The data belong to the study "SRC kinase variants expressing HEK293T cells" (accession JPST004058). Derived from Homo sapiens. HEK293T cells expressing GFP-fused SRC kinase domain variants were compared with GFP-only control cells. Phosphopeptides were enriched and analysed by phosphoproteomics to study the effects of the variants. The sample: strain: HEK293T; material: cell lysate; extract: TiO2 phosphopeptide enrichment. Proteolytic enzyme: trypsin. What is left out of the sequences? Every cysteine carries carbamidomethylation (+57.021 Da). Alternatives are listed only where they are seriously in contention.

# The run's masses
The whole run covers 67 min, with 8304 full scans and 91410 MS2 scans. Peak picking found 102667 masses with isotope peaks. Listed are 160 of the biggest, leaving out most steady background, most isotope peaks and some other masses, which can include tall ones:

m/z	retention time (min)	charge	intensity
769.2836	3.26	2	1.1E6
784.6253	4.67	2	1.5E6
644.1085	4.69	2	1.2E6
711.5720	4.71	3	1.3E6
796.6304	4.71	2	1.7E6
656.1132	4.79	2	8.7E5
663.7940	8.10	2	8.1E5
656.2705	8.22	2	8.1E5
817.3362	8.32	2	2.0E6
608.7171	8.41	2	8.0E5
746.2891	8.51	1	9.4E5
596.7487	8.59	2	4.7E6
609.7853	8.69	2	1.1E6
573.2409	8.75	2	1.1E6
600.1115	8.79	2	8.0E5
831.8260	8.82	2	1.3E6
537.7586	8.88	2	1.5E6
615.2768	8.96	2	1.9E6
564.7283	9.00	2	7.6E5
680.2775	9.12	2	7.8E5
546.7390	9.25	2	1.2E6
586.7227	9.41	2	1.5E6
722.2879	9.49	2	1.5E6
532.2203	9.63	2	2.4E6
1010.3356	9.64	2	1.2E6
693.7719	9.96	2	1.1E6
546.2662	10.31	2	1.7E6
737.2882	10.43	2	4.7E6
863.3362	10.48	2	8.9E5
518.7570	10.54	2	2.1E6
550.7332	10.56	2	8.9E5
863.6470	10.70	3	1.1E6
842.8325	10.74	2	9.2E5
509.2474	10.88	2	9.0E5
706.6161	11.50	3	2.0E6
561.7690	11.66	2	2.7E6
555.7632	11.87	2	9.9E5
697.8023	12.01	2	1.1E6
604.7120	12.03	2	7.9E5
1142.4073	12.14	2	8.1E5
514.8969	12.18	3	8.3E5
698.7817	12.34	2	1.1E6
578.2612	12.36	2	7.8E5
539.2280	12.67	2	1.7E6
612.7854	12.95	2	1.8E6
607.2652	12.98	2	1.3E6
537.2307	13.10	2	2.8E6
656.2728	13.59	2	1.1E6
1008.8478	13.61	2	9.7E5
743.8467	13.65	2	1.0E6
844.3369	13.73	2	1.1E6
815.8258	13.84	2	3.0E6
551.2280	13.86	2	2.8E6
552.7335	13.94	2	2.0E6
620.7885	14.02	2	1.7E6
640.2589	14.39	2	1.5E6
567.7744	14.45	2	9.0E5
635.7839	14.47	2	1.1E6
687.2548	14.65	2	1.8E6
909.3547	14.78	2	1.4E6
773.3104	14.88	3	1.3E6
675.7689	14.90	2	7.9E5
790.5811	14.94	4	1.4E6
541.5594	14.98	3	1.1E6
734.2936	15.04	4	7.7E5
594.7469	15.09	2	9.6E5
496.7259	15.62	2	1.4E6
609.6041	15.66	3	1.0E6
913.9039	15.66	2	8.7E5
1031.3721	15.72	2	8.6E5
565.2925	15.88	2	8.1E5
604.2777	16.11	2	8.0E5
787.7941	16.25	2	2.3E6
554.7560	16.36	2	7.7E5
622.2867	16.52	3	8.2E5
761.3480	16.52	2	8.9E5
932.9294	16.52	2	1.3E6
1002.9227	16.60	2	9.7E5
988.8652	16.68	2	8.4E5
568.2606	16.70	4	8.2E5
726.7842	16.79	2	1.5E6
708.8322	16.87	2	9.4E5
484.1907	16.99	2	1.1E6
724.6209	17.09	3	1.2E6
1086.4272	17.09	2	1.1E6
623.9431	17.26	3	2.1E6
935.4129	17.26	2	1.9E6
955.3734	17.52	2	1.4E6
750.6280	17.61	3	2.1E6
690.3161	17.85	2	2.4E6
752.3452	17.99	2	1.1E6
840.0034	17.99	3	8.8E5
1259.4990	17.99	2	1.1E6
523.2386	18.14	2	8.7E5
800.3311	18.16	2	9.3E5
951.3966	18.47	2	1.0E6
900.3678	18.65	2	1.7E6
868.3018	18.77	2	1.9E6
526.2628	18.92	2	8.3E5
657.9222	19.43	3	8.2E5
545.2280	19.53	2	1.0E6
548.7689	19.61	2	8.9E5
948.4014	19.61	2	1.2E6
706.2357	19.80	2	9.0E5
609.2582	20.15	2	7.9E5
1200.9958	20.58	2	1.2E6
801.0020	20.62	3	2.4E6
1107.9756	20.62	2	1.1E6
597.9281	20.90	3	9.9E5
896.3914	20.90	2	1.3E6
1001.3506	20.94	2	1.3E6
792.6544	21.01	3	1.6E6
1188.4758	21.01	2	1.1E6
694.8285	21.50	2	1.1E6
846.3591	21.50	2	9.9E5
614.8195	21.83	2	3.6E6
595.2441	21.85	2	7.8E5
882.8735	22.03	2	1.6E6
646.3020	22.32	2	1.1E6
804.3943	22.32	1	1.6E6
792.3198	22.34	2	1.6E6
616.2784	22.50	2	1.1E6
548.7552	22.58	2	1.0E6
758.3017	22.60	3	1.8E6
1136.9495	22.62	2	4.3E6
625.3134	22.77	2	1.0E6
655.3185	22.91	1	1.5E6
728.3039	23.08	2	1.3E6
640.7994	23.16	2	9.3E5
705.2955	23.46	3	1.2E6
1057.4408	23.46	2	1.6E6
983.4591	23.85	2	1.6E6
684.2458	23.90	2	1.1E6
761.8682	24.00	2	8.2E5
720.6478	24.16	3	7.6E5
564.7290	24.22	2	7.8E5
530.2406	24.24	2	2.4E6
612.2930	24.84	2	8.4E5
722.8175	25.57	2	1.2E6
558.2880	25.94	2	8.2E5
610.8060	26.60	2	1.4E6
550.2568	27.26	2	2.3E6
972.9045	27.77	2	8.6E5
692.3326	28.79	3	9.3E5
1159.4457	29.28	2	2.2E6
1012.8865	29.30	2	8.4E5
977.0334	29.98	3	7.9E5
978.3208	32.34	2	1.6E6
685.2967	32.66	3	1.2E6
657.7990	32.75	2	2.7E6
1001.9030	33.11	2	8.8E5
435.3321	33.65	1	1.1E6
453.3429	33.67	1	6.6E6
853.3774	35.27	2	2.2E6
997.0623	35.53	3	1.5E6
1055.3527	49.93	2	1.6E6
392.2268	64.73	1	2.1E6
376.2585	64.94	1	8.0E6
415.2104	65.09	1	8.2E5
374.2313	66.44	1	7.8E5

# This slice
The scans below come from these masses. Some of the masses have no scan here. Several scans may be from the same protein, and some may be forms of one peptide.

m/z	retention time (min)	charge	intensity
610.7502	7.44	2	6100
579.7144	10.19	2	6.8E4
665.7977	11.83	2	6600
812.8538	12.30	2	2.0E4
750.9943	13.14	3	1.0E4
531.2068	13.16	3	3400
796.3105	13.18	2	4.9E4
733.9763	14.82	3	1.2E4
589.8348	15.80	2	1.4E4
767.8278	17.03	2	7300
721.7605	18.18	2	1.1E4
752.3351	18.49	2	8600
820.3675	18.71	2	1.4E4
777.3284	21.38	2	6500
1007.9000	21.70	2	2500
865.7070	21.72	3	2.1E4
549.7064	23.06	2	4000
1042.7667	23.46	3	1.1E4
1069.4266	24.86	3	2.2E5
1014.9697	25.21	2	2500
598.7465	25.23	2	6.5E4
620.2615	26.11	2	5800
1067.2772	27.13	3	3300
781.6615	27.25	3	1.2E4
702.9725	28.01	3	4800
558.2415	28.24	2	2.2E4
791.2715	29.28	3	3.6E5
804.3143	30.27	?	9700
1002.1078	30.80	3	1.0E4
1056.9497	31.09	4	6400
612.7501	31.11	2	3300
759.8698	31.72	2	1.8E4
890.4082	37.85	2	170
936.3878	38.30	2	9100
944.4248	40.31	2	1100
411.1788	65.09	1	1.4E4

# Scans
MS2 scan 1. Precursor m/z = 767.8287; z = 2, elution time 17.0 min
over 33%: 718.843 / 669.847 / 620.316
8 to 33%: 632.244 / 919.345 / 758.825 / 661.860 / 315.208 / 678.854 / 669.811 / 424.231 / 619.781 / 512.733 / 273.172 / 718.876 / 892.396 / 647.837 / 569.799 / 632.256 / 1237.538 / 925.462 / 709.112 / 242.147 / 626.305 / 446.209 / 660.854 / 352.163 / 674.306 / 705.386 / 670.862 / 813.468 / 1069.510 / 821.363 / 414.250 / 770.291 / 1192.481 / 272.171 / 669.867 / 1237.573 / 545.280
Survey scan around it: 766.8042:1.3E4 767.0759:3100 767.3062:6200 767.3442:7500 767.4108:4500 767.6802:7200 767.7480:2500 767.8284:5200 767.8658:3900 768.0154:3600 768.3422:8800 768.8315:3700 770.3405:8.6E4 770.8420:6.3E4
Potential peptides:
* VTAAAMAGNKS(ph)T(ph)PR [high, 90%]
Interpreted peaks:
- precursor-H3PO4++, 718.843
- b(12)++, 632.244
- y(7), 919.345
- precursor-H2O++, 758.825
- y(8)-H3PO4, 892.396
- y(11)++, 632.256
- y(7)-H3PO4, 821.363
- y(10), 1192.481
- y(2), 272.171
- b(6), 545.280

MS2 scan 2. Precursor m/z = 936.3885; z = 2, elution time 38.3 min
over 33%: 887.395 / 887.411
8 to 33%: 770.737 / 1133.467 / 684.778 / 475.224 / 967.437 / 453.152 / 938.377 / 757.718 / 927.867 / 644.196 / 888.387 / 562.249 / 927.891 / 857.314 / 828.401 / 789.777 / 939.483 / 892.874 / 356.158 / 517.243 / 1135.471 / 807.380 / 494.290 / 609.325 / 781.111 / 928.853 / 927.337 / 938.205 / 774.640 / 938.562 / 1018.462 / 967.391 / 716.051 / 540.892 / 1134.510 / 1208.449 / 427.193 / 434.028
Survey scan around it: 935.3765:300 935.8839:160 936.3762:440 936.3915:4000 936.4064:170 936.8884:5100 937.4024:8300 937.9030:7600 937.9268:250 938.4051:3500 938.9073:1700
Potential peptides:
* SHDDGNIDLES(ph)DSFLK [moderate, 65%]
* S(ph)HDDGNIDLESDSFLK [very low, 20%]
* SHDDGNIDLESDS(ph)FLK [very low, 5%]
Interpreted peaks, assuming the first:
- precursor-H3PO4++, 887.395
- y(9), 1133.467
- precursor-NH3++, 927.867
- y(15)++, 892.874
- y(7)-H3PO4, 807.380
- y(4), 494.290
- y(5), 609.325
- y(8), 1018.462

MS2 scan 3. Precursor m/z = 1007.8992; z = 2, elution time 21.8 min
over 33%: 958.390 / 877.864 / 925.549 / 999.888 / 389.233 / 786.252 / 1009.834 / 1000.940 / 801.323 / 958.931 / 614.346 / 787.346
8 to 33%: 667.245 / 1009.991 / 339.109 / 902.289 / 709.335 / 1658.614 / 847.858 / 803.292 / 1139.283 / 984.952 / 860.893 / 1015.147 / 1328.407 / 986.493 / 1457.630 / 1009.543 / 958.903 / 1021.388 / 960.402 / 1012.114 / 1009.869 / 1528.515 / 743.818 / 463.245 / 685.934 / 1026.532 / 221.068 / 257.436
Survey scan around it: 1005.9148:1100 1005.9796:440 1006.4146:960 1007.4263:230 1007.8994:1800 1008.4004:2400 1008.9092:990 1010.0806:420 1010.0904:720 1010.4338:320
Potential peptides:
* YPQNS(ph)DDEENEPQIEK [low, 50%]
* Y(ph)PQNSDDEENEPQIEK [very low, 10%]
Interpreted peaks, assuming the first:
- y(3), 389.233
- y(5), 614.346
- y(8), 986.493
- precursor-H3PO4++, 958.903

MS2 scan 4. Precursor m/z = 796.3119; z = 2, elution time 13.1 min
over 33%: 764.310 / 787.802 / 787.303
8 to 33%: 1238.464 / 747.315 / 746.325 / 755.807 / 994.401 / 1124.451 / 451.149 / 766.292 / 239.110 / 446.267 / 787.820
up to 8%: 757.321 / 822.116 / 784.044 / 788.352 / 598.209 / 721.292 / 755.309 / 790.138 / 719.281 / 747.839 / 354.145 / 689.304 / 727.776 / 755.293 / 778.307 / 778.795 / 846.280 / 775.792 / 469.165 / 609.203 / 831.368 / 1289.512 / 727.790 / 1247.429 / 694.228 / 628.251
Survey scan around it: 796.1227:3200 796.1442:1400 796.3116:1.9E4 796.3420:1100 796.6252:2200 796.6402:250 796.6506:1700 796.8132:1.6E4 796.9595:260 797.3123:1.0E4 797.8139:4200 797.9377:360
Potential peptides:
* HTDDEM(ox)TGY(ph)VATR [very high, 99%]
Interpreted peaks:
- precursor-CH4SO++, 764.310
- precursor-NH3++, 787.802
- precursor-H2O++, 787.303
- y(10), 1238.464
- precursor-H3PO4++, 747.315
- y(6), 746.325
- y(8), 994.401
- b(4)-H2O, 451.149
- b(2), 239.110
- y(4), 446.267
- b(5), 598.209
- b(3), 354.145
- y(5), 689.304
- y(12)++, 727.776
- b(7), 846.280
- b(4), 469.165

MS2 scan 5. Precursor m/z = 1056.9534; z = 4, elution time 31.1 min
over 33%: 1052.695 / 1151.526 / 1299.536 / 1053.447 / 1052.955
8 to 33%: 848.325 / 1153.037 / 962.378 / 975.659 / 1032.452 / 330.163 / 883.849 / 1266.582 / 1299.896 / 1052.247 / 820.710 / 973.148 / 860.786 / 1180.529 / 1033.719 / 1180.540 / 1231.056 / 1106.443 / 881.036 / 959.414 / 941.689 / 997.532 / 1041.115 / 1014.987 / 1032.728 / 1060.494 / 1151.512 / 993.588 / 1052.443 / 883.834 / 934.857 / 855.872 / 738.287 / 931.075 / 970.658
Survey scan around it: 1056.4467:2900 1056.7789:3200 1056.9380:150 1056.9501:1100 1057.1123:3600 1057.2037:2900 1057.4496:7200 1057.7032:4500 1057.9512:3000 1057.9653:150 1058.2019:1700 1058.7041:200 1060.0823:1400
Potential peptides:
* TEVPGS(ph)PAGTEGNCQEATGPSTVDTQNEPLDMKEPDEEK [low, 50%]
Interpreted peaks:
- precursor-NH3++++, 1052.695
- y(20)++, 1151.526
- precursor-H3PO4++++, 1032.452
- y(22)+++, 820.710
- b(11), 1106.443
- precursor-H2O++++, 1052.443

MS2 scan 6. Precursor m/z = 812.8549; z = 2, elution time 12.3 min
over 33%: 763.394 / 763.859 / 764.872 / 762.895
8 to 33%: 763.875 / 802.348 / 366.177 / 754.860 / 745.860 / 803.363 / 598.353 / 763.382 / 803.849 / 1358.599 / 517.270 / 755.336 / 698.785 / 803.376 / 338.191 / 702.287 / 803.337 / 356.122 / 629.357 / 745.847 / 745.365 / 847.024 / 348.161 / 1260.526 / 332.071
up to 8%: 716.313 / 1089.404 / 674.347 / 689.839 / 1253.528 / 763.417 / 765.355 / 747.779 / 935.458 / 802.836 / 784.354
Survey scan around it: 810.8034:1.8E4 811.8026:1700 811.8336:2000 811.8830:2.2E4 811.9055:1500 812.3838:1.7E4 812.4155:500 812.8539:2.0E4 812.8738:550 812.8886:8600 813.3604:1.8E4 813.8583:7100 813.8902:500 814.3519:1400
Potential peptides:
* HEVSAS(ph)TQSTPASSR [very low, 15%]
* HEVSASTQS(ph)TPASSR [very low, 10%]
* HEVSASTQST(ph)PASSR [very low, 10%]
* HEVS(ph)ASTQSTPASSR [very low, 10%]
Interpreted peaks, assuming the first:
- precursor-H3PO4++, 763.859
- b(3), 366.177
- precursor-H2O++, 803.849
- y(13), 1358.599
- y(5), 517.270
- b(3)-H2O, 348.161

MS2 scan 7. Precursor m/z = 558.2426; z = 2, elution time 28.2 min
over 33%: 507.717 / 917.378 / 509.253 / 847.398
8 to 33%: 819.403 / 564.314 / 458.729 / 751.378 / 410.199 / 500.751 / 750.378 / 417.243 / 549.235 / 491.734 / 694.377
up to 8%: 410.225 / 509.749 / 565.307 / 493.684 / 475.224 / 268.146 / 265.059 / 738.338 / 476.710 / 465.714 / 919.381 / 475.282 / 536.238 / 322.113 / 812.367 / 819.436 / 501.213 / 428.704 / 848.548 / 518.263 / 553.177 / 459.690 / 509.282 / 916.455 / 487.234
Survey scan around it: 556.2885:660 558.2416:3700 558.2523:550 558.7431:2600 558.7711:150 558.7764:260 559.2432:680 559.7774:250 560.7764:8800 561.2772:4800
Potential peptides:
* TPS(ph)GEFLER [very high, 99%]
Interpreted peaks:
- y(8)++, 507.717
- y(7), 917.378
- precursor-H3PO4++, 509.253
- y(7)-H3PO4, 819.403
- y(4), 564.314
- y(8)-H3PO4++, 458.729
- y(7)-H3PO4++, 410.199
- y(6), 750.378
- y(3), 417.243
- precursor-H2O++, 549.235
- int(PS(ph)), 265.059
- y(8)-H3PO4, 916.455

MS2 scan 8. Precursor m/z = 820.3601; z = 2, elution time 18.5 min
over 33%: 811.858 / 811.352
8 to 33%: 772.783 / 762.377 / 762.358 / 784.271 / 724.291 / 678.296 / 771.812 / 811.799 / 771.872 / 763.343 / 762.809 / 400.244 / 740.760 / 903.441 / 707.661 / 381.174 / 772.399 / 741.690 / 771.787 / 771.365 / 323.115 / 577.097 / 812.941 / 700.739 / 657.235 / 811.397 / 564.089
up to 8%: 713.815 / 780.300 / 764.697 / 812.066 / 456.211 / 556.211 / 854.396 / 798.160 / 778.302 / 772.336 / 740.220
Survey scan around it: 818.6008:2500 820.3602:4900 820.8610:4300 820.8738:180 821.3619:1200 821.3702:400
Potential peptides:
* ETKS(ph)EETLDEGPPK [low, 45%]
* ET(ph)KSEETLDEGPPK [very low, 5%]
* ETKSEET(ph)LDEGPPK [very low, 5%]
Interpreted peaks, assuming the first:
- precursor-NH3++, 811.858
- precursor-H2O++, 811.352
- b(6), 784.271
- precursor-H3PO4++ iso1, 771.872
- int(EGPP), 381.174
- precursor-H3PO4++, 771.365

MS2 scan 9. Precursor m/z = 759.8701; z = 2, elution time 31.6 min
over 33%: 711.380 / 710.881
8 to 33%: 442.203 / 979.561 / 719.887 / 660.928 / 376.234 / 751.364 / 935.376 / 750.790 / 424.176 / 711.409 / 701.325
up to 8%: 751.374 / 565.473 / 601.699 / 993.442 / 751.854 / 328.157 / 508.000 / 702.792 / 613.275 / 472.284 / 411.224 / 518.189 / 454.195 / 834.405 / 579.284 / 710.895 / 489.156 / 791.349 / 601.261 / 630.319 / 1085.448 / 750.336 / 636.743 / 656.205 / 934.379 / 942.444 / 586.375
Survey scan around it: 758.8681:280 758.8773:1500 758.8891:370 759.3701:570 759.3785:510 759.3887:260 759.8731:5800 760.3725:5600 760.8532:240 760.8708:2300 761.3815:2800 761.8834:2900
Potential peptides:
* RSES(ph)PPAELPSLR [moderate, 75%]
* RS(ph)ESPPAELPSLR [very low, 10%]
Interpreted peaks, assuming the first:
- precursor-H3PO4++ iso1, 711.380
- precursor-H3PO4++, 710.881
- b(4)-H3PO4, 442.203
- y(9), 979.561
- precursor-NH3++, 751.364
- y(4), 472.284
- int(PAEL), 411.224
- b(8), 934.379

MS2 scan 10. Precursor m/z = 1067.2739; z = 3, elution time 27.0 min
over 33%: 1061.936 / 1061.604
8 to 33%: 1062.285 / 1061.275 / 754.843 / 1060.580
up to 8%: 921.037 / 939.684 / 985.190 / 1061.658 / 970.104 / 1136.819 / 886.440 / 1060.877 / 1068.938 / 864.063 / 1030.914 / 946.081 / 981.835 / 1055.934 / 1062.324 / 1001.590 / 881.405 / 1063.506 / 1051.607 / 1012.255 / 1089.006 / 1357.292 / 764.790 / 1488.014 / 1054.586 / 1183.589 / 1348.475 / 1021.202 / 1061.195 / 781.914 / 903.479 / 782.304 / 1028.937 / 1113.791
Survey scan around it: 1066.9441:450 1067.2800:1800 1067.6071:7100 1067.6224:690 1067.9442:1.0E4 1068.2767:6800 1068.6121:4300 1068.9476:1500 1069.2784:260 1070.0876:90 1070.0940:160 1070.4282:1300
Potential peptides: unknown

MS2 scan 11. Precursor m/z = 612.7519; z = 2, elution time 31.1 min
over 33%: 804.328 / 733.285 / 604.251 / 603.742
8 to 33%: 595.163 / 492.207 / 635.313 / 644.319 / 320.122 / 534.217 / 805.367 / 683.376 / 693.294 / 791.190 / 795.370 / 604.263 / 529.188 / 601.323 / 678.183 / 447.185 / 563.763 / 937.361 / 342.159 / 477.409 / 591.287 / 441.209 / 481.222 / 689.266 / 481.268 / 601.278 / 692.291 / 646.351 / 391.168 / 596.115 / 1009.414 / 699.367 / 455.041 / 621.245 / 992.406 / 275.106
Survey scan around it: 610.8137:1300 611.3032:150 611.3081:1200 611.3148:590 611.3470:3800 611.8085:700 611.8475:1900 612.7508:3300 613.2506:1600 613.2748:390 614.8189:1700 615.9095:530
Potential peptides:
* TDGFAEAIHS(ph)P [very high, 98%]
Interpreted peaks:
- y(7), 804.328
- y(6), 733.285
- y(5), 604.251
- precursor-H2O++, 603.742
- b(5), 492.207
- y(6)-H3PO4, 635.313
- int(DGF), 320.122
- b(8), 805.367
- precursor-H3PO4++, 563.763
- b(7), 692.291
- b(6), 621.245

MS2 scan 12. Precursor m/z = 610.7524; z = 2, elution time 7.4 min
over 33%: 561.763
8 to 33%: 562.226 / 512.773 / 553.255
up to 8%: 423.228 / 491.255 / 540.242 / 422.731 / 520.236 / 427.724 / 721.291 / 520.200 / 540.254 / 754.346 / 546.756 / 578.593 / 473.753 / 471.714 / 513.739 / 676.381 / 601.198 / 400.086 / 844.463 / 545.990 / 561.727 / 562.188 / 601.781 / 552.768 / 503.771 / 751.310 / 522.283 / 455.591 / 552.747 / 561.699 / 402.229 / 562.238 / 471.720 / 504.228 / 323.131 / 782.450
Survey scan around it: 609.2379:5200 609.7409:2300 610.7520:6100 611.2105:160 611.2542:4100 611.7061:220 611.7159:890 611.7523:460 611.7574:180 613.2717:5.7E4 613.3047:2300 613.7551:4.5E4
Potential peptides:
* T(ph)PTSS(ph)GKPSAK [moderate, 70%]
* T(ph)PTS(ph)SGKPSAK [very low, 10%]
* T(ph)PT(ph)SSGKPSAK [very low, 5%]
Interpreted peaks, assuming the first:
- precursor-H3PO4++, 561.763
- y(9)-H3PO4++, 422.731
- y(10)++, 520.236
- b(7)-H3PO4, 721.291
- y(7), 754.346
- y(9)-H3PO4, 844.463
- y(4), 402.229
- y(9)++, 471.720

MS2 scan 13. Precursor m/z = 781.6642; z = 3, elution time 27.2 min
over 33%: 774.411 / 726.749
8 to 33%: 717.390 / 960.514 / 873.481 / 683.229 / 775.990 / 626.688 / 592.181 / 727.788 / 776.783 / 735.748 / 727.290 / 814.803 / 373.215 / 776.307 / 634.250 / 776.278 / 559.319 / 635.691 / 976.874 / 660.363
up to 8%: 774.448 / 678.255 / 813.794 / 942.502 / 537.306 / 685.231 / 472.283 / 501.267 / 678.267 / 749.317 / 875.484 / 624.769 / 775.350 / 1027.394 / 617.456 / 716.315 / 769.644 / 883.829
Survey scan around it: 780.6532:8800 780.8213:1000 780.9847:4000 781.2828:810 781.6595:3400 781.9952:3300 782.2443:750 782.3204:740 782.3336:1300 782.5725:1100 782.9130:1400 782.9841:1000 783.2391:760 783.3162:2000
Potential peptides:
* RTSS(ph)TCS(ph)NESLSVGGTSVTPR [very low, 15%]
* RTS(ph)STCS(ph)NESLSVGGTSVTPR [very low, 15%]
* RTS(ph)S(ph)TCSNESLSVGGTSVTPR [very low, 10%]
* RTSST(ph)CS(ph)NESLSVGGTSVTPR [very low, 5%]
Interpreted peaks, assuming the first:
- y(8), 774.411
- b(12)-H2O++, 726.749
- y(7), 717.390
- y(10), 960.514
- y(9), 873.481
- b(11)-H2O++, 683.229
- precursor-NH3+++, 775.990
- b(10)-H2O++, 626.688
- b(9)++, 592.181
- b(13)-NH3++, 776.783
- b(12)++, 735.748
- y(3), 373.215
- b(13)-H2O++, 776.278
- y(5), 559.319
- b(10)++, 635.691
- b(18)-H2O++, 976.874
- y(6), 660.363
- b(14)++, 813.794
- y(10)-H2O, 942.502
- y(11)++, 537.306
- y(4), 472.283
- b(19)-H2O++, 1027.394
- b(16)-H2O++, 883.829

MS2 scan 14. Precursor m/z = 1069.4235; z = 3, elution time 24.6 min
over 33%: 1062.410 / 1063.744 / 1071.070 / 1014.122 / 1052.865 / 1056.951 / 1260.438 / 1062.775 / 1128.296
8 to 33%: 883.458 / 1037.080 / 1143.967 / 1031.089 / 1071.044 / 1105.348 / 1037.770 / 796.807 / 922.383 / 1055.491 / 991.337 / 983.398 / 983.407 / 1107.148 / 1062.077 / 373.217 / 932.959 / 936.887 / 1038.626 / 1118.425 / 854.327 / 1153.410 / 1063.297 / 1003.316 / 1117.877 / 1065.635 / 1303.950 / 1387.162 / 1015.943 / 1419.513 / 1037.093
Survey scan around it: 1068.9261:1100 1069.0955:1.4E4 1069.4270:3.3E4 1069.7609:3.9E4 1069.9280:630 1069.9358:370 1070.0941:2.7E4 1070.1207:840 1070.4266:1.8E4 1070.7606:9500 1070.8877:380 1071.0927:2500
Potential peptides: none found

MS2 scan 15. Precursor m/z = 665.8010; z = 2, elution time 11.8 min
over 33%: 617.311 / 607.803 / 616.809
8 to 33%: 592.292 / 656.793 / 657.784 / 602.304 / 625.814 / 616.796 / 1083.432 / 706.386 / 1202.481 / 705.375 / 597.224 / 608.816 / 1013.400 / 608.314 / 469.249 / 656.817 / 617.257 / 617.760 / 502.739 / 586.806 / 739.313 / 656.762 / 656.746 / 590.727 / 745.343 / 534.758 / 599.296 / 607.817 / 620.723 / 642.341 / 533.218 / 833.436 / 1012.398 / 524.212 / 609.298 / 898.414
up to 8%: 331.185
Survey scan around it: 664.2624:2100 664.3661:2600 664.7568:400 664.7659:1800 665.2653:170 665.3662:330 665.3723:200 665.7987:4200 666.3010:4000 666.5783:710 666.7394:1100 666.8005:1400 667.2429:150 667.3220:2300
Potential peptides:
* KDSS(ph)QLGTDATK [low, 60%]
* KDS(ph)SQLGTDATK [low, 40%]
Interpreted peaks, assuming the first:
- precursor-H3PO4++, 616.809
- y(6), 592.292
- precursor-H2O++, 656.793
- b(10), 1083.432
- y(11), 1202.481
- y(7), 705.375
- b(10)-H2O++, 533.218
- y(8), 833.436
- b(9), 1012.398

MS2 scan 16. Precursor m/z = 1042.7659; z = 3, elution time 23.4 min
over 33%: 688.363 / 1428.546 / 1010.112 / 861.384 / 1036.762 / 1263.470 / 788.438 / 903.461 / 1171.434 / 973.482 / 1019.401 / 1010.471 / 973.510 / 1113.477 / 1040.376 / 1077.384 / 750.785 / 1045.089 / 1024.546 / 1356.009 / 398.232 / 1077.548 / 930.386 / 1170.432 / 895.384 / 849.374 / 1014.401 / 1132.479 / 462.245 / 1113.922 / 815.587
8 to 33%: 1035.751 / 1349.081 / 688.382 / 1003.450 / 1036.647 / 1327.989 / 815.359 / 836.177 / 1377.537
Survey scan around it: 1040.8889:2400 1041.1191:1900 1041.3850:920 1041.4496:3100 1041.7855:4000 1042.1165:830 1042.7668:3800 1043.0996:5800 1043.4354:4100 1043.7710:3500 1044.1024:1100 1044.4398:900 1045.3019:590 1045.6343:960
Potential peptides:
* KVTS(ph)PSSSSSSSSSDSESDDEADVSEVTPR [very low, 20%]
* KVTSPSSSSSSSSSDSES(ph)DDEADVSEVTPR [very low, 5%]
Interpreted peaks, assuming the first:
- y(6), 688.363
- precursor-H3PO4+++, 1010.112
- precursor-H2O+++, 1036.762
- b(25)++, 1263.470
- y(9), 973.482
- b(21)++, 1077.384
- b(4)-H3PO4, 398.232
- b(23)++, 1170.432
- b(26)++, 1327.989
- b(27)++, 1377.537

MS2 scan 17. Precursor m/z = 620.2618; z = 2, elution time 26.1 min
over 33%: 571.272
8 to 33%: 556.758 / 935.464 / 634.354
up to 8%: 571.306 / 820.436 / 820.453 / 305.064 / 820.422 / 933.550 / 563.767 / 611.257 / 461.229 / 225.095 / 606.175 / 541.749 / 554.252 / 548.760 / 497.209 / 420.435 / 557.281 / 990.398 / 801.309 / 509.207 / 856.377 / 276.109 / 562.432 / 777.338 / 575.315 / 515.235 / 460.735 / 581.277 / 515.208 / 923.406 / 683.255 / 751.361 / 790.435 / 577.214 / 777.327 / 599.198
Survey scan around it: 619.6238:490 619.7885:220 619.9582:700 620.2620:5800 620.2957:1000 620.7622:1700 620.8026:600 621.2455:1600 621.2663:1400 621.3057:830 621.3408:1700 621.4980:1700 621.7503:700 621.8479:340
Potential peptides:
* S(ph)HDWSSLATR [high, 90%]
Interpreted peaks:
- precursor-H3PO4++, 571.272
- y(8), 935.464
- y(6), 634.354
- y(7), 820.436
- b(2), 305.064
- precursor-H2O++, 611.257
- b(4), 606.175

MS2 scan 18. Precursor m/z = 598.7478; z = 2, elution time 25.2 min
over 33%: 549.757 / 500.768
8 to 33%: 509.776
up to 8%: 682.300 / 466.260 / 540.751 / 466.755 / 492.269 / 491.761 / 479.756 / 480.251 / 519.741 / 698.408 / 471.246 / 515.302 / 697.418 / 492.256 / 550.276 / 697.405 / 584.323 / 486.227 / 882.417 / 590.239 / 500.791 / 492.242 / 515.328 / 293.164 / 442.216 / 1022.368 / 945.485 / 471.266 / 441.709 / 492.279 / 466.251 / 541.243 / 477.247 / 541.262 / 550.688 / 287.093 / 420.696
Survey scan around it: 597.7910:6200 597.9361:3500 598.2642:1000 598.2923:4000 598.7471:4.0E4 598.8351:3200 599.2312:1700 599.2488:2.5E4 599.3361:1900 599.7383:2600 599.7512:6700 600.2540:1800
Potential peptides:
* S(ph)FSIS(ph)PSRR [high, 90%]
* S(ph)FSISPS(ph)RR [very low, 5%]
Interpreted peaks, assuming the first:
- precursor-H3PO4++, 549.757
- y(5), 682.300
- y(8)-H3PO4++, 466.260
- y(4), 515.302
- y(6)-H3PO4, 697.405
- y(5)-H3PO4, 584.323
- y(7), 882.417
- precursor-NH3++, 590.239
- b(8), 1022.368
- y(7)++, 441.709

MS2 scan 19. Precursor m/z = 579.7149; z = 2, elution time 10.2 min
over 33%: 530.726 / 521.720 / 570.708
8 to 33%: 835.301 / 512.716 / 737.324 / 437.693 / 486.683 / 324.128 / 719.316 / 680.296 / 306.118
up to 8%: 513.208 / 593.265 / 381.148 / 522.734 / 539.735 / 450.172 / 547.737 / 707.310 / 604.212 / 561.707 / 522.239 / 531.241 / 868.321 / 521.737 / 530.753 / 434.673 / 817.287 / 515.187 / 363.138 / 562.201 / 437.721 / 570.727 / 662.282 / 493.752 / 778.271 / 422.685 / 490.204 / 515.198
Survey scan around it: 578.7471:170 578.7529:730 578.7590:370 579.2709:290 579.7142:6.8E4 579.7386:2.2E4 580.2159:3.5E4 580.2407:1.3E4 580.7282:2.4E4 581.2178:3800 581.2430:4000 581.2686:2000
Potential peptides:
* EGHGSSS(ph)FDR [high, 85%]
* EGHGSS(ph)SFDR [very low, 10%]
Interpreted peaks, assuming the first:
- precursor-H3PO4++, 530.726
- precursor-H2O++, 570.708
- y(7), 835.301
- y(7)-H3PO4, 737.324
- y(8)-H3PO4++, 437.693
- y(8)++, 486.683
- b(3), 324.128
- y(6)-H3PO4, 680.296
- b(3)-H2O, 306.118
- y(5)-H3PO4, 593.265
- b(4), 381.148
- b(5)-H2O, 450.172
- y(4), 604.212
- y(7)-H2O, 817.287
- b(4)-H2O, 363.138
- y(6), 778.271
- y(9)++, 515.198

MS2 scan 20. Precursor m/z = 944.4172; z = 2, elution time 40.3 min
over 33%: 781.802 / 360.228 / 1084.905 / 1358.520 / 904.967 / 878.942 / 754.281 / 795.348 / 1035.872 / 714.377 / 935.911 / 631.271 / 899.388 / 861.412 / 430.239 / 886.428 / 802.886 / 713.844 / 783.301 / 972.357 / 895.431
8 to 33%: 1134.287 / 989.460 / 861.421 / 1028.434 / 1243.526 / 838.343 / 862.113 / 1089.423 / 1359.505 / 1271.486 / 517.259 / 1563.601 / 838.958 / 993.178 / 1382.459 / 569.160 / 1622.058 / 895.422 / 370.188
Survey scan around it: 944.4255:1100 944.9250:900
Potential peptides:
* VLLGFSS(ph)DESDVEASPR [moderate, 70%]
* VLLGFSSDES(ph)DVEASPR [very low, 10%]
* VLLGFS(ph)SDESDVEASPR [very low, 5%]
Interpreted peaks, assuming the first:
- y(14)++, 781.802
- y(12), 1358.520
- precursor-NH3++, 935.911
- b(8), 899.388
- y(4), 430.239
- precursor-H3PO4++, 895.431
- y(9), 989.460
- b(9), 1028.434
- y(15)++, 838.343
- y(11), 1271.486

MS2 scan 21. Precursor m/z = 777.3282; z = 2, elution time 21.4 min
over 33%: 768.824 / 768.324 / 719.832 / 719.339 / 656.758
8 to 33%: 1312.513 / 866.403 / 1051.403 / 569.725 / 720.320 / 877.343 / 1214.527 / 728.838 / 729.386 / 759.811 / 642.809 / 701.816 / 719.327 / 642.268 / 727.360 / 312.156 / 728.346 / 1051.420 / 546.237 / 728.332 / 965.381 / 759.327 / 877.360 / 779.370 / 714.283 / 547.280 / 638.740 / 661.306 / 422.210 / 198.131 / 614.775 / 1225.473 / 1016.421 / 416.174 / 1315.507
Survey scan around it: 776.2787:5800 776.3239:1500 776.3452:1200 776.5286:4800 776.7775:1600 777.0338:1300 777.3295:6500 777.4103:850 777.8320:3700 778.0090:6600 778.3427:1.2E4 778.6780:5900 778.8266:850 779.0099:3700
Potential peptides:
* QLSSSSSYS(ph)GDISR [moderate, 75%]
* QLSSSSSYSGDIS(ph)R [very low, 20%]
Interpreted peaks, assuming the first:
- precursor-NH3++, 768.824
- precursor-H2O++, 768.324
- y(12)++, 656.758
- y(12), 1312.513
- y(8)-H3PO4, 866.403
- y(9), 1051.403
- y(10)++, 569.725
- y(7), 877.343
- y(12)-H3PO4, 1214.527
- precursor-H3PO4++ iso1, 728.838
- b(3)-NH3, 312.156
- precursor-H3PO4++, 728.332
- y(7)-H3PO4, 779.370
- y(6), 714.283
- y(5), 547.280
- y(11), 1225.473

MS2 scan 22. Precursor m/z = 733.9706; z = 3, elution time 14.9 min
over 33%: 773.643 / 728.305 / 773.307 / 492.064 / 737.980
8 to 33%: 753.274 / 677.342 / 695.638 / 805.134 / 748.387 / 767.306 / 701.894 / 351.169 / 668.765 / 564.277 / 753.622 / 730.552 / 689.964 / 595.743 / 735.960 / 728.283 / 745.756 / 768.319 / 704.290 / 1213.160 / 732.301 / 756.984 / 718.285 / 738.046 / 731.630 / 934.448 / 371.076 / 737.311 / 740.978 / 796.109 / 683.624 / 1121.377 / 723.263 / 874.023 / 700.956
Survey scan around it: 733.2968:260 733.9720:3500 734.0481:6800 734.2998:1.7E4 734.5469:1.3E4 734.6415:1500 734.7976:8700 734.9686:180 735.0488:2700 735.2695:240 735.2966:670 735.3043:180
Potential peptides:
* EPDEEKS(ph)DQQGEALDSSQK [low, 60%]
Interpreted peaks:
- b(6), 728.305
- b(13)-H2O++, 753.274
- y(6), 677.342
- y(7), 748.387
- precursor-NH3+++, 728.283
- y(9), 934.448
- b(9)-NH3, 1121.377

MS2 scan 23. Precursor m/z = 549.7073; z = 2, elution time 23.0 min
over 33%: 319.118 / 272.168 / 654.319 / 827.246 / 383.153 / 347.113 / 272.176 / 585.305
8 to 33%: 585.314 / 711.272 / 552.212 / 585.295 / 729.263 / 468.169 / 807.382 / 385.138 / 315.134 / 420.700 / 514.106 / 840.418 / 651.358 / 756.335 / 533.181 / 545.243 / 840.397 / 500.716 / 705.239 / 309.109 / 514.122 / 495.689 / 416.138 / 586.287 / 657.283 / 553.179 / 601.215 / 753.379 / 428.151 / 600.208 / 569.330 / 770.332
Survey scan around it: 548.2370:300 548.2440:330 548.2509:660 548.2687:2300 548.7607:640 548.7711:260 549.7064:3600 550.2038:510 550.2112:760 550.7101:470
Potential peptides:
* CWS(ph)PTDPR [very high, 98%]
Interpreted peaks:
- a(2), 319.118
- y(2), 272.168
- y(6)-H3PO4, 654.319
- b(6), 827.246
- b(2), 347.113
- y(5), 585.295
- b(6)-H3PO4, 729.263
- y(7)-H3PO4++, 420.700
- y(7)-H3PO4, 840.397
- precursor-H3PO4++, 500.716
- b(3), 514.122
- b(3)-H3PO4, 416.138

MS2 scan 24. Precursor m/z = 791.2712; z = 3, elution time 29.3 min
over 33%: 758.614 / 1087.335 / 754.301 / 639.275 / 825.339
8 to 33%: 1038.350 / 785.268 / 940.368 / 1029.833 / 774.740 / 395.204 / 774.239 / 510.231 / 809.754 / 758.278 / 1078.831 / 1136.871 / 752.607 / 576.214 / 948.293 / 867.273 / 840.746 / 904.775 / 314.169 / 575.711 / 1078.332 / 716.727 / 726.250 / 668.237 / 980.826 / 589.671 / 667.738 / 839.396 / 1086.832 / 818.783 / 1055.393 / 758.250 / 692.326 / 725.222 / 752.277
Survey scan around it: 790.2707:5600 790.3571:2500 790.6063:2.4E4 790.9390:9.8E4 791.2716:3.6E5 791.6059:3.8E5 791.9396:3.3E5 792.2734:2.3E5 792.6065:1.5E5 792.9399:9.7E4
Potential peptides: unassigned

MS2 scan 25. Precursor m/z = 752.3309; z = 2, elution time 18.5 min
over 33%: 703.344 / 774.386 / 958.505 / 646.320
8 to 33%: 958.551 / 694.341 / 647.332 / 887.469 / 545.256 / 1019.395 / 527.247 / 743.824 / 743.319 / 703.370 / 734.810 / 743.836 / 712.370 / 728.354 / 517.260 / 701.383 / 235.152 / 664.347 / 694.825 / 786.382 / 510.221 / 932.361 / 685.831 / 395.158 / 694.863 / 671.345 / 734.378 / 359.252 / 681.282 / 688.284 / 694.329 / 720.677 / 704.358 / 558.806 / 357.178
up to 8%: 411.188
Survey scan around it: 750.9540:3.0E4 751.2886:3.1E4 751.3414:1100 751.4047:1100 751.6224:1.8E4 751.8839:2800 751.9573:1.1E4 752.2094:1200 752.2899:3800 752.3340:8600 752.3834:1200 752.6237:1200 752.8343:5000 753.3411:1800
Potential peptides:
* KQDLSSS(ph)LTDDSK [very low, 35%]
* KQDLSS(ph)SLTDDSK [very low, 20%]
* KQDLSSSLTDDS(ph)K [very low, 15%]
* KQDLSSSLT(ph)DDSK [very low, 15%]
Interpreted peaks, assuming the first:
- precursor-H3PO4++, 703.344
- y(9), 1019.395
- precursor-NH3++, 743.824
- precursor-H2O++, 743.319
- b(7)-H3PO4, 728.354
- y(8), 932.361
- y(12)++, 688.284
- int(QDL), 357.178

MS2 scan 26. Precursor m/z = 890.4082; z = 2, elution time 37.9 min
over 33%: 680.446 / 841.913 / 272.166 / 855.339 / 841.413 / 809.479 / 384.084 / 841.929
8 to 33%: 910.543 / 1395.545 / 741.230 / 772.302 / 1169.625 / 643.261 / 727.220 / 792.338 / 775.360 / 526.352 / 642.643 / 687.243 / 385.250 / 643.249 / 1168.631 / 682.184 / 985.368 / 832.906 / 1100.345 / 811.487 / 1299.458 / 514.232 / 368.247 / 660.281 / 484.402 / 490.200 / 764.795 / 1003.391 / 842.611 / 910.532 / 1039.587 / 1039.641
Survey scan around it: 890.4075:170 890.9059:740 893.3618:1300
Potential peptides:
* S(ph)ESDLEETEPVVIPR [low, 60%]
* SES(ph)DLEETEPVVIPR [low, 40%]
Interpreted peaks, assuming the first:
- y(6), 680.446
- precursor-H3PO4++ iso1, 841.913
- precursor-H3PO4++, 841.413
- y(7), 809.479
- b(3), 384.084
- b(12), 1395.545
- b(6), 741.230
- b(7)-H3PO4, 772.302
- y(10) iso1, 1169.625
- b(6)-H3PO4, 643.261
- y(3), 385.250
- y(10), 1168.631
- b(9), 1100.345
- y(8), 910.532
- y(9), 1039.587

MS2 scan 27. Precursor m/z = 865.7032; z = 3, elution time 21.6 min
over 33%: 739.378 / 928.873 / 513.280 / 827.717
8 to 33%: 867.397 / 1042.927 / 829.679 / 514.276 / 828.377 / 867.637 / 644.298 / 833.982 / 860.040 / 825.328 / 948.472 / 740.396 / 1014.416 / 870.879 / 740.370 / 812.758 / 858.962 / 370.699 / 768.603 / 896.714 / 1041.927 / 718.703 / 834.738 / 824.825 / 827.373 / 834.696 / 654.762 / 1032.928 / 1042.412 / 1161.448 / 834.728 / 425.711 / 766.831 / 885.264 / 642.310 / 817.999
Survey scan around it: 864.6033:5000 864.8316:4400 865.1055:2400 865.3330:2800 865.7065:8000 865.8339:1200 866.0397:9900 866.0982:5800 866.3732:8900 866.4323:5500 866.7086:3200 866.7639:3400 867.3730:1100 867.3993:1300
Potential peptides:
* REEGPPPPSPDGASS(ph)DAEPEPPSGR [very low, 35%]
* REEGPPPPSPDGAS(ph)SDAEPEPPSGR [very low, 15%]
* REEGPPPPS(ph)PDGASSDAEPEPPSGR [very low, 10%]
Interpreted peaks, assuming the first:
- y(7), 739.378
- b(18)++, 928.873
- y(5), 513.280
- b(13)++, 644.298
- precursor-NH3+++, 860.040
- y(16)++ iso1, 825.328
- b(20)++, 1041.927
- y(16)++, 824.825
- y(12)++, 654.762
- b(20)-H2O++, 1032.928
- y(8)-H2O++, 425.711
- y(6), 642.310

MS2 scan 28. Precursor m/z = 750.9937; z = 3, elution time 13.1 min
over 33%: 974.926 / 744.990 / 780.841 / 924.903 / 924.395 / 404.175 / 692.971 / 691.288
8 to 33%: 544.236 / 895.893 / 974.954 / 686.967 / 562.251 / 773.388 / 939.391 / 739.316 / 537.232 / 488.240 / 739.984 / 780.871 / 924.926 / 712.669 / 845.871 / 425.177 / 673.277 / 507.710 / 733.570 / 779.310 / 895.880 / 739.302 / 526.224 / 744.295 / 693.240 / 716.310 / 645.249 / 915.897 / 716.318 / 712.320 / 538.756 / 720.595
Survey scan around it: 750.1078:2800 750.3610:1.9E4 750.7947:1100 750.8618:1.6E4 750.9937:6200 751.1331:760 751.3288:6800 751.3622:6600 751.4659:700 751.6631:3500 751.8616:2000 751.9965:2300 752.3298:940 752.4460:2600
Potential peptides:
* SSQTGTEPGAAHTSS(ph)PQPSTSR [moderate, 65%]
* SSQTGTEPGAAHTSSPQPS(ph)TSR [very low, 10%]
* SSQTGTEPGAAHTSSPQPSTS(ph)R [very low, 5%]
Interpreted peaks, assuming the first:
- y(19)++, 974.926
- precursor-H2O+++, 744.990
- y(15)++, 780.841
- y(18)++ iso1, 924.903
- y(18)++, 924.395
- b(4), 404.175
- y(20)+++, 692.971
- b(7), 691.288
- b(6)-H2O, 544.236
- y(17)++, 895.893
- b(6), 562.251
- y(8), 939.391
- b(7)-H2O, 673.277
- y(18)-NH3++, 915.897

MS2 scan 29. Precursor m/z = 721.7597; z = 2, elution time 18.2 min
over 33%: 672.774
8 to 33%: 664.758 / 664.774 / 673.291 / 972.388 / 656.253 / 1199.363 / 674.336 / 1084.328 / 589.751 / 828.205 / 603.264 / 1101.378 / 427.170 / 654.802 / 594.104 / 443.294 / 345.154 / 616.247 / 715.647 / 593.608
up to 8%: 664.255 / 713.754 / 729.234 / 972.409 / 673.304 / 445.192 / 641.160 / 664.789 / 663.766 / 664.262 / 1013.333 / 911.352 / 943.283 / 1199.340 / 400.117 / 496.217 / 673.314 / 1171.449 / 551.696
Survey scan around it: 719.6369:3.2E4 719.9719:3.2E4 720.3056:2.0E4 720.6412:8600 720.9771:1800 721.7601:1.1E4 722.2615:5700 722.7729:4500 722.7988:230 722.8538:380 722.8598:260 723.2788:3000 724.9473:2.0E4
Potential peptides:
* WGEAS(ph)NDEDDPK [high, 90%]
Interpreted peaks:
- precursor-H3PO4++, 672.774
- y(9)-H3PO4, 972.388
- b(10), 1199.363
- b(9), 1084.328
- y(5), 603.264
- b(10)-H3PO4, 1101.378
- a(3), 345.154

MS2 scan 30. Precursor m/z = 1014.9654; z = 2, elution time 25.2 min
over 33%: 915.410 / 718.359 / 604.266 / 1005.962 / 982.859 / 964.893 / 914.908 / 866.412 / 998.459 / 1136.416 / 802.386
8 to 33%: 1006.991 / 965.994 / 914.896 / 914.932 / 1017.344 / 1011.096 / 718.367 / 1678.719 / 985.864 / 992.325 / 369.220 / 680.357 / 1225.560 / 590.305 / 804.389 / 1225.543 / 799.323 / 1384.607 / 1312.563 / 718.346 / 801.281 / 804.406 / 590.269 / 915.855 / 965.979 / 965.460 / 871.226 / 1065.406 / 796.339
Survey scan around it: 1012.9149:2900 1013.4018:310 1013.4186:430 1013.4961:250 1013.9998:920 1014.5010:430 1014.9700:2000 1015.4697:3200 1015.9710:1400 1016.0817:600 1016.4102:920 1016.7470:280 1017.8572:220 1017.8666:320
Potential peptides:
* LSPQGYASPVSQS(ph)PQTSSK [very low, 35%]
* LSPQGYASPVSQSPQTS(ph)SK [very low, 5%]
* LSPQGYASPVS(ph)QSPQTSSK [very low, 5%]
* LSPQGYASPVSQSPQTSS(ph)K [very low, 5%]
Interpreted peaks, assuming the first:
- y(11)-H2O++, 604.266
- precursor-H2O++, 1005.962
- y(17)++, 914.908
- b(8), 804.389
- y(11), 1225.543
- y(12), 1312.563
- precursor-H3PO4++, 965.979
- y(7)-H2O, 796.339

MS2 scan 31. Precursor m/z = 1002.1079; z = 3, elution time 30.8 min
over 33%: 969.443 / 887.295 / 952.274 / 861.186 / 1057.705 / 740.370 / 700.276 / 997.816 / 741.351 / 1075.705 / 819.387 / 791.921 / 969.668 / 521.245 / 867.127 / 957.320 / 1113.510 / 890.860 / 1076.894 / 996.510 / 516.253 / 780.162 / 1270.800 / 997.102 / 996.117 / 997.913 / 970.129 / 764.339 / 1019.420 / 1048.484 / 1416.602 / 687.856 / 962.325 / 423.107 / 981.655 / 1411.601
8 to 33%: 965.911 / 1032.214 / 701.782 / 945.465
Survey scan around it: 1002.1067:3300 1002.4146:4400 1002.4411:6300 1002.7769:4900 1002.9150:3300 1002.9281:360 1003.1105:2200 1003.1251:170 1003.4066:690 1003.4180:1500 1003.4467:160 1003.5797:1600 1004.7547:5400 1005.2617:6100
Potential peptides:
* ALDSNS(ph)LENDDLSAPGREPGHFNPESR [very low, 30%]
* ALDS(ph)NSLENDDLSAPGREPGHFNPESR [very low, 25%]
Interpreted peaks, assuming the first:
- precursor-H3PO4+++, 969.443
- y(13)++, 740.370
- y(15)++, 819.387
- precursor-H2O+++, 996.117

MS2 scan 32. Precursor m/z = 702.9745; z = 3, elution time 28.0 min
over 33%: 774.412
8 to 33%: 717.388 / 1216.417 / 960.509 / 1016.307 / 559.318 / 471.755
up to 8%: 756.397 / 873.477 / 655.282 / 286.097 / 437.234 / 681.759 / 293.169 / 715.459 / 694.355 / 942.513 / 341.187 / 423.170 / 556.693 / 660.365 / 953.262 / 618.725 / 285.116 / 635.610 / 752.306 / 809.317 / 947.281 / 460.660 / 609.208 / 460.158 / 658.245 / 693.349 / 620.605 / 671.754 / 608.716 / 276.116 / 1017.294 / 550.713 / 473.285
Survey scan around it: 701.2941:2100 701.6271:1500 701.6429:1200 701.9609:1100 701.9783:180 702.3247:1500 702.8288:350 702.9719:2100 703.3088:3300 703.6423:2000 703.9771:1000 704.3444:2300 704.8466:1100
Potential peptides:
* TSSTCS(ph)NESLSVGGTSVTPR [very low, 35%]
* TSS(ph)TCSNESLSVGGTSVTPR [very low, 15%]
* TS(ph)STCSNESLSVGGTSVTPR [very low, 15%]
* TSST(ph)CSNESLSVGGTSVTPR [very low, 15%]
Interpreted peaks, assuming the first:
- y(8), 774.412
- y(7), 717.388
- b(11)-H2O, 1216.417
- y(10), 960.509
- b(9)-H2O, 1016.307
- y(5), 559.318
- y(10)-H2O++, 471.755
- y(8)-H2O, 756.397
- y(9), 873.477
- y(6), 660.365
- b(8), 947.281
- y(14)-H2O++, 693.349
- b(3), 276.116
- b(9)-NH3, 1017.294

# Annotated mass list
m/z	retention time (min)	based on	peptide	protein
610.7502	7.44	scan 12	T(ph)PTSS(ph)GKPSAK (site uncertain)	TOP2B
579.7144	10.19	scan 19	EGHGSSS(ph)FDR (site uncertain)	PRPF38B
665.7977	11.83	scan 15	KDSS(ph)QLGTDATK (site uncertain)	EPB41L2
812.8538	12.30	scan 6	HEVSAS(ph)TQSTPASSR (only a guess)	SPTBN1, if the peptide is right
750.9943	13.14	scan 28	SSQTGTEPGAAHTSS(ph)PQPSTSR (site uncertain)	AMBRA1
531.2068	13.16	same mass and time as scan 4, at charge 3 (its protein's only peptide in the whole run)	HTDDEM(ox)TGY(ph)VATR	MAPK14 (rests on one peptide)
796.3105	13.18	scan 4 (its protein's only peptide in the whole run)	HTDDEM(ox)TGY(ph)VATR	MAPK14 (rests on one peptide)
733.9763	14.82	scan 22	EPDEEKS(ph)DQQGEALDSSQK (uncertain)	LRRFIP1, if the peptide is right
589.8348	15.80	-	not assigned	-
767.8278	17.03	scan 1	VTAAAMAGNKS(ph)T(ph)PR	TPR
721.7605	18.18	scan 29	WGEAS(ph)NDEDDPK	SNAPC4
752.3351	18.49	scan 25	KQDLSSS(ph)LTDDSK (site uncertain)	BIRC6
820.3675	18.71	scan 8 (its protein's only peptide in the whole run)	ETKS(ph)EETLDEGPPK (only a guess)	FKBP3, if the peptide is right (rests on one peptide)
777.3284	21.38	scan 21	QLSSSSSYS(ph)GDISR (site uncertain)	ABCC1
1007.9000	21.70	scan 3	YPQNS(ph)DDEENEPQIEK (uncertain)	REV3L, if the peptide is right
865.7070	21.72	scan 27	REEGPPPPSPDGASS(ph)DAEPEPPSGR (only a guess)	SMC4, if the peptide is right
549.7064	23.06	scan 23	CWS(ph)PTDPR	REV3L
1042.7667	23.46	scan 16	KVTS(ph)PSSSSSSSSSDSESDDEADVSEVTPR (only a guess)	NDUFV3, if the peptide is right
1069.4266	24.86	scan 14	not assigned	-
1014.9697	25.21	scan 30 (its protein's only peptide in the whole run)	LSPQGYASPVSQS(ph)PQTSSK (only a guess)	GATA4, if the peptide is right (rests on one peptide)
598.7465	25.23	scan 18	S(ph)FSIS(ph)PSRR (site uncertain)	SON
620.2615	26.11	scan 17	S(ph)HDWSSLATR	CUL7
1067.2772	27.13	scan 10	not assigned	-
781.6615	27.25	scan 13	RTSS(ph)TCS(ph)NESLSVGGTSVTPR (only a guess)	TBC1D4, if the peptide is right
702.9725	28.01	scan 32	TSSTCS(ph)NESLSVGGTSVTPR (only a guess)	TBC1D4, if the peptide is right
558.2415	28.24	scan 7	TPS(ph)GEFLER	FAF1
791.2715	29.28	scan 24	not assigned	-
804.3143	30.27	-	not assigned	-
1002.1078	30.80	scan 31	ALDSNS(ph)LENDDLSAPGREPGHFNPESR (only a guess)	LRRFIP1, if the peptide is right
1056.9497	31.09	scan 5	TEVPGS(ph)PAGTEGNCQEATGPSTVDTQNEPLDMKEPDEEK (uncertain)	LRRFIP1, if the peptide is right
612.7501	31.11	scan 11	TDGFAEAIHS(ph)P	TPR
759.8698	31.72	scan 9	RSES(ph)PPAELPSLR (site uncertain)	TRIP12
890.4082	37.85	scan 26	S(ph)ESDLEETEPVVIPR (site uncertain)	TOP2B
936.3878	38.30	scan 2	SHDDGNIDLES(ph)DSFLK (site uncertain)	SON
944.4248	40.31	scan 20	VLLGFSS(ph)DESDVEASPR (site uncertain)	LEMD3
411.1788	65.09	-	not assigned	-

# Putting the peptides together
- Scans 1 and 11: 2 peptides of Nucleoprotein TPR (TPR, P12270). These scans cover residues 1681-1694 and 2146-2156 of its 2363 residues.
- Scans 2 and 18: 2 peptides of Protein SON (SON, P18583). These scans cover residues 142-157 and 1948-1956 of its 2426 residues.
- Scans 12 and 26: 2 peptides of DNA topoisomerase 2-beta (TOP2B, Q02880). These scans cover residues 1317-1327 and 1342-1356 of its 1626 residues.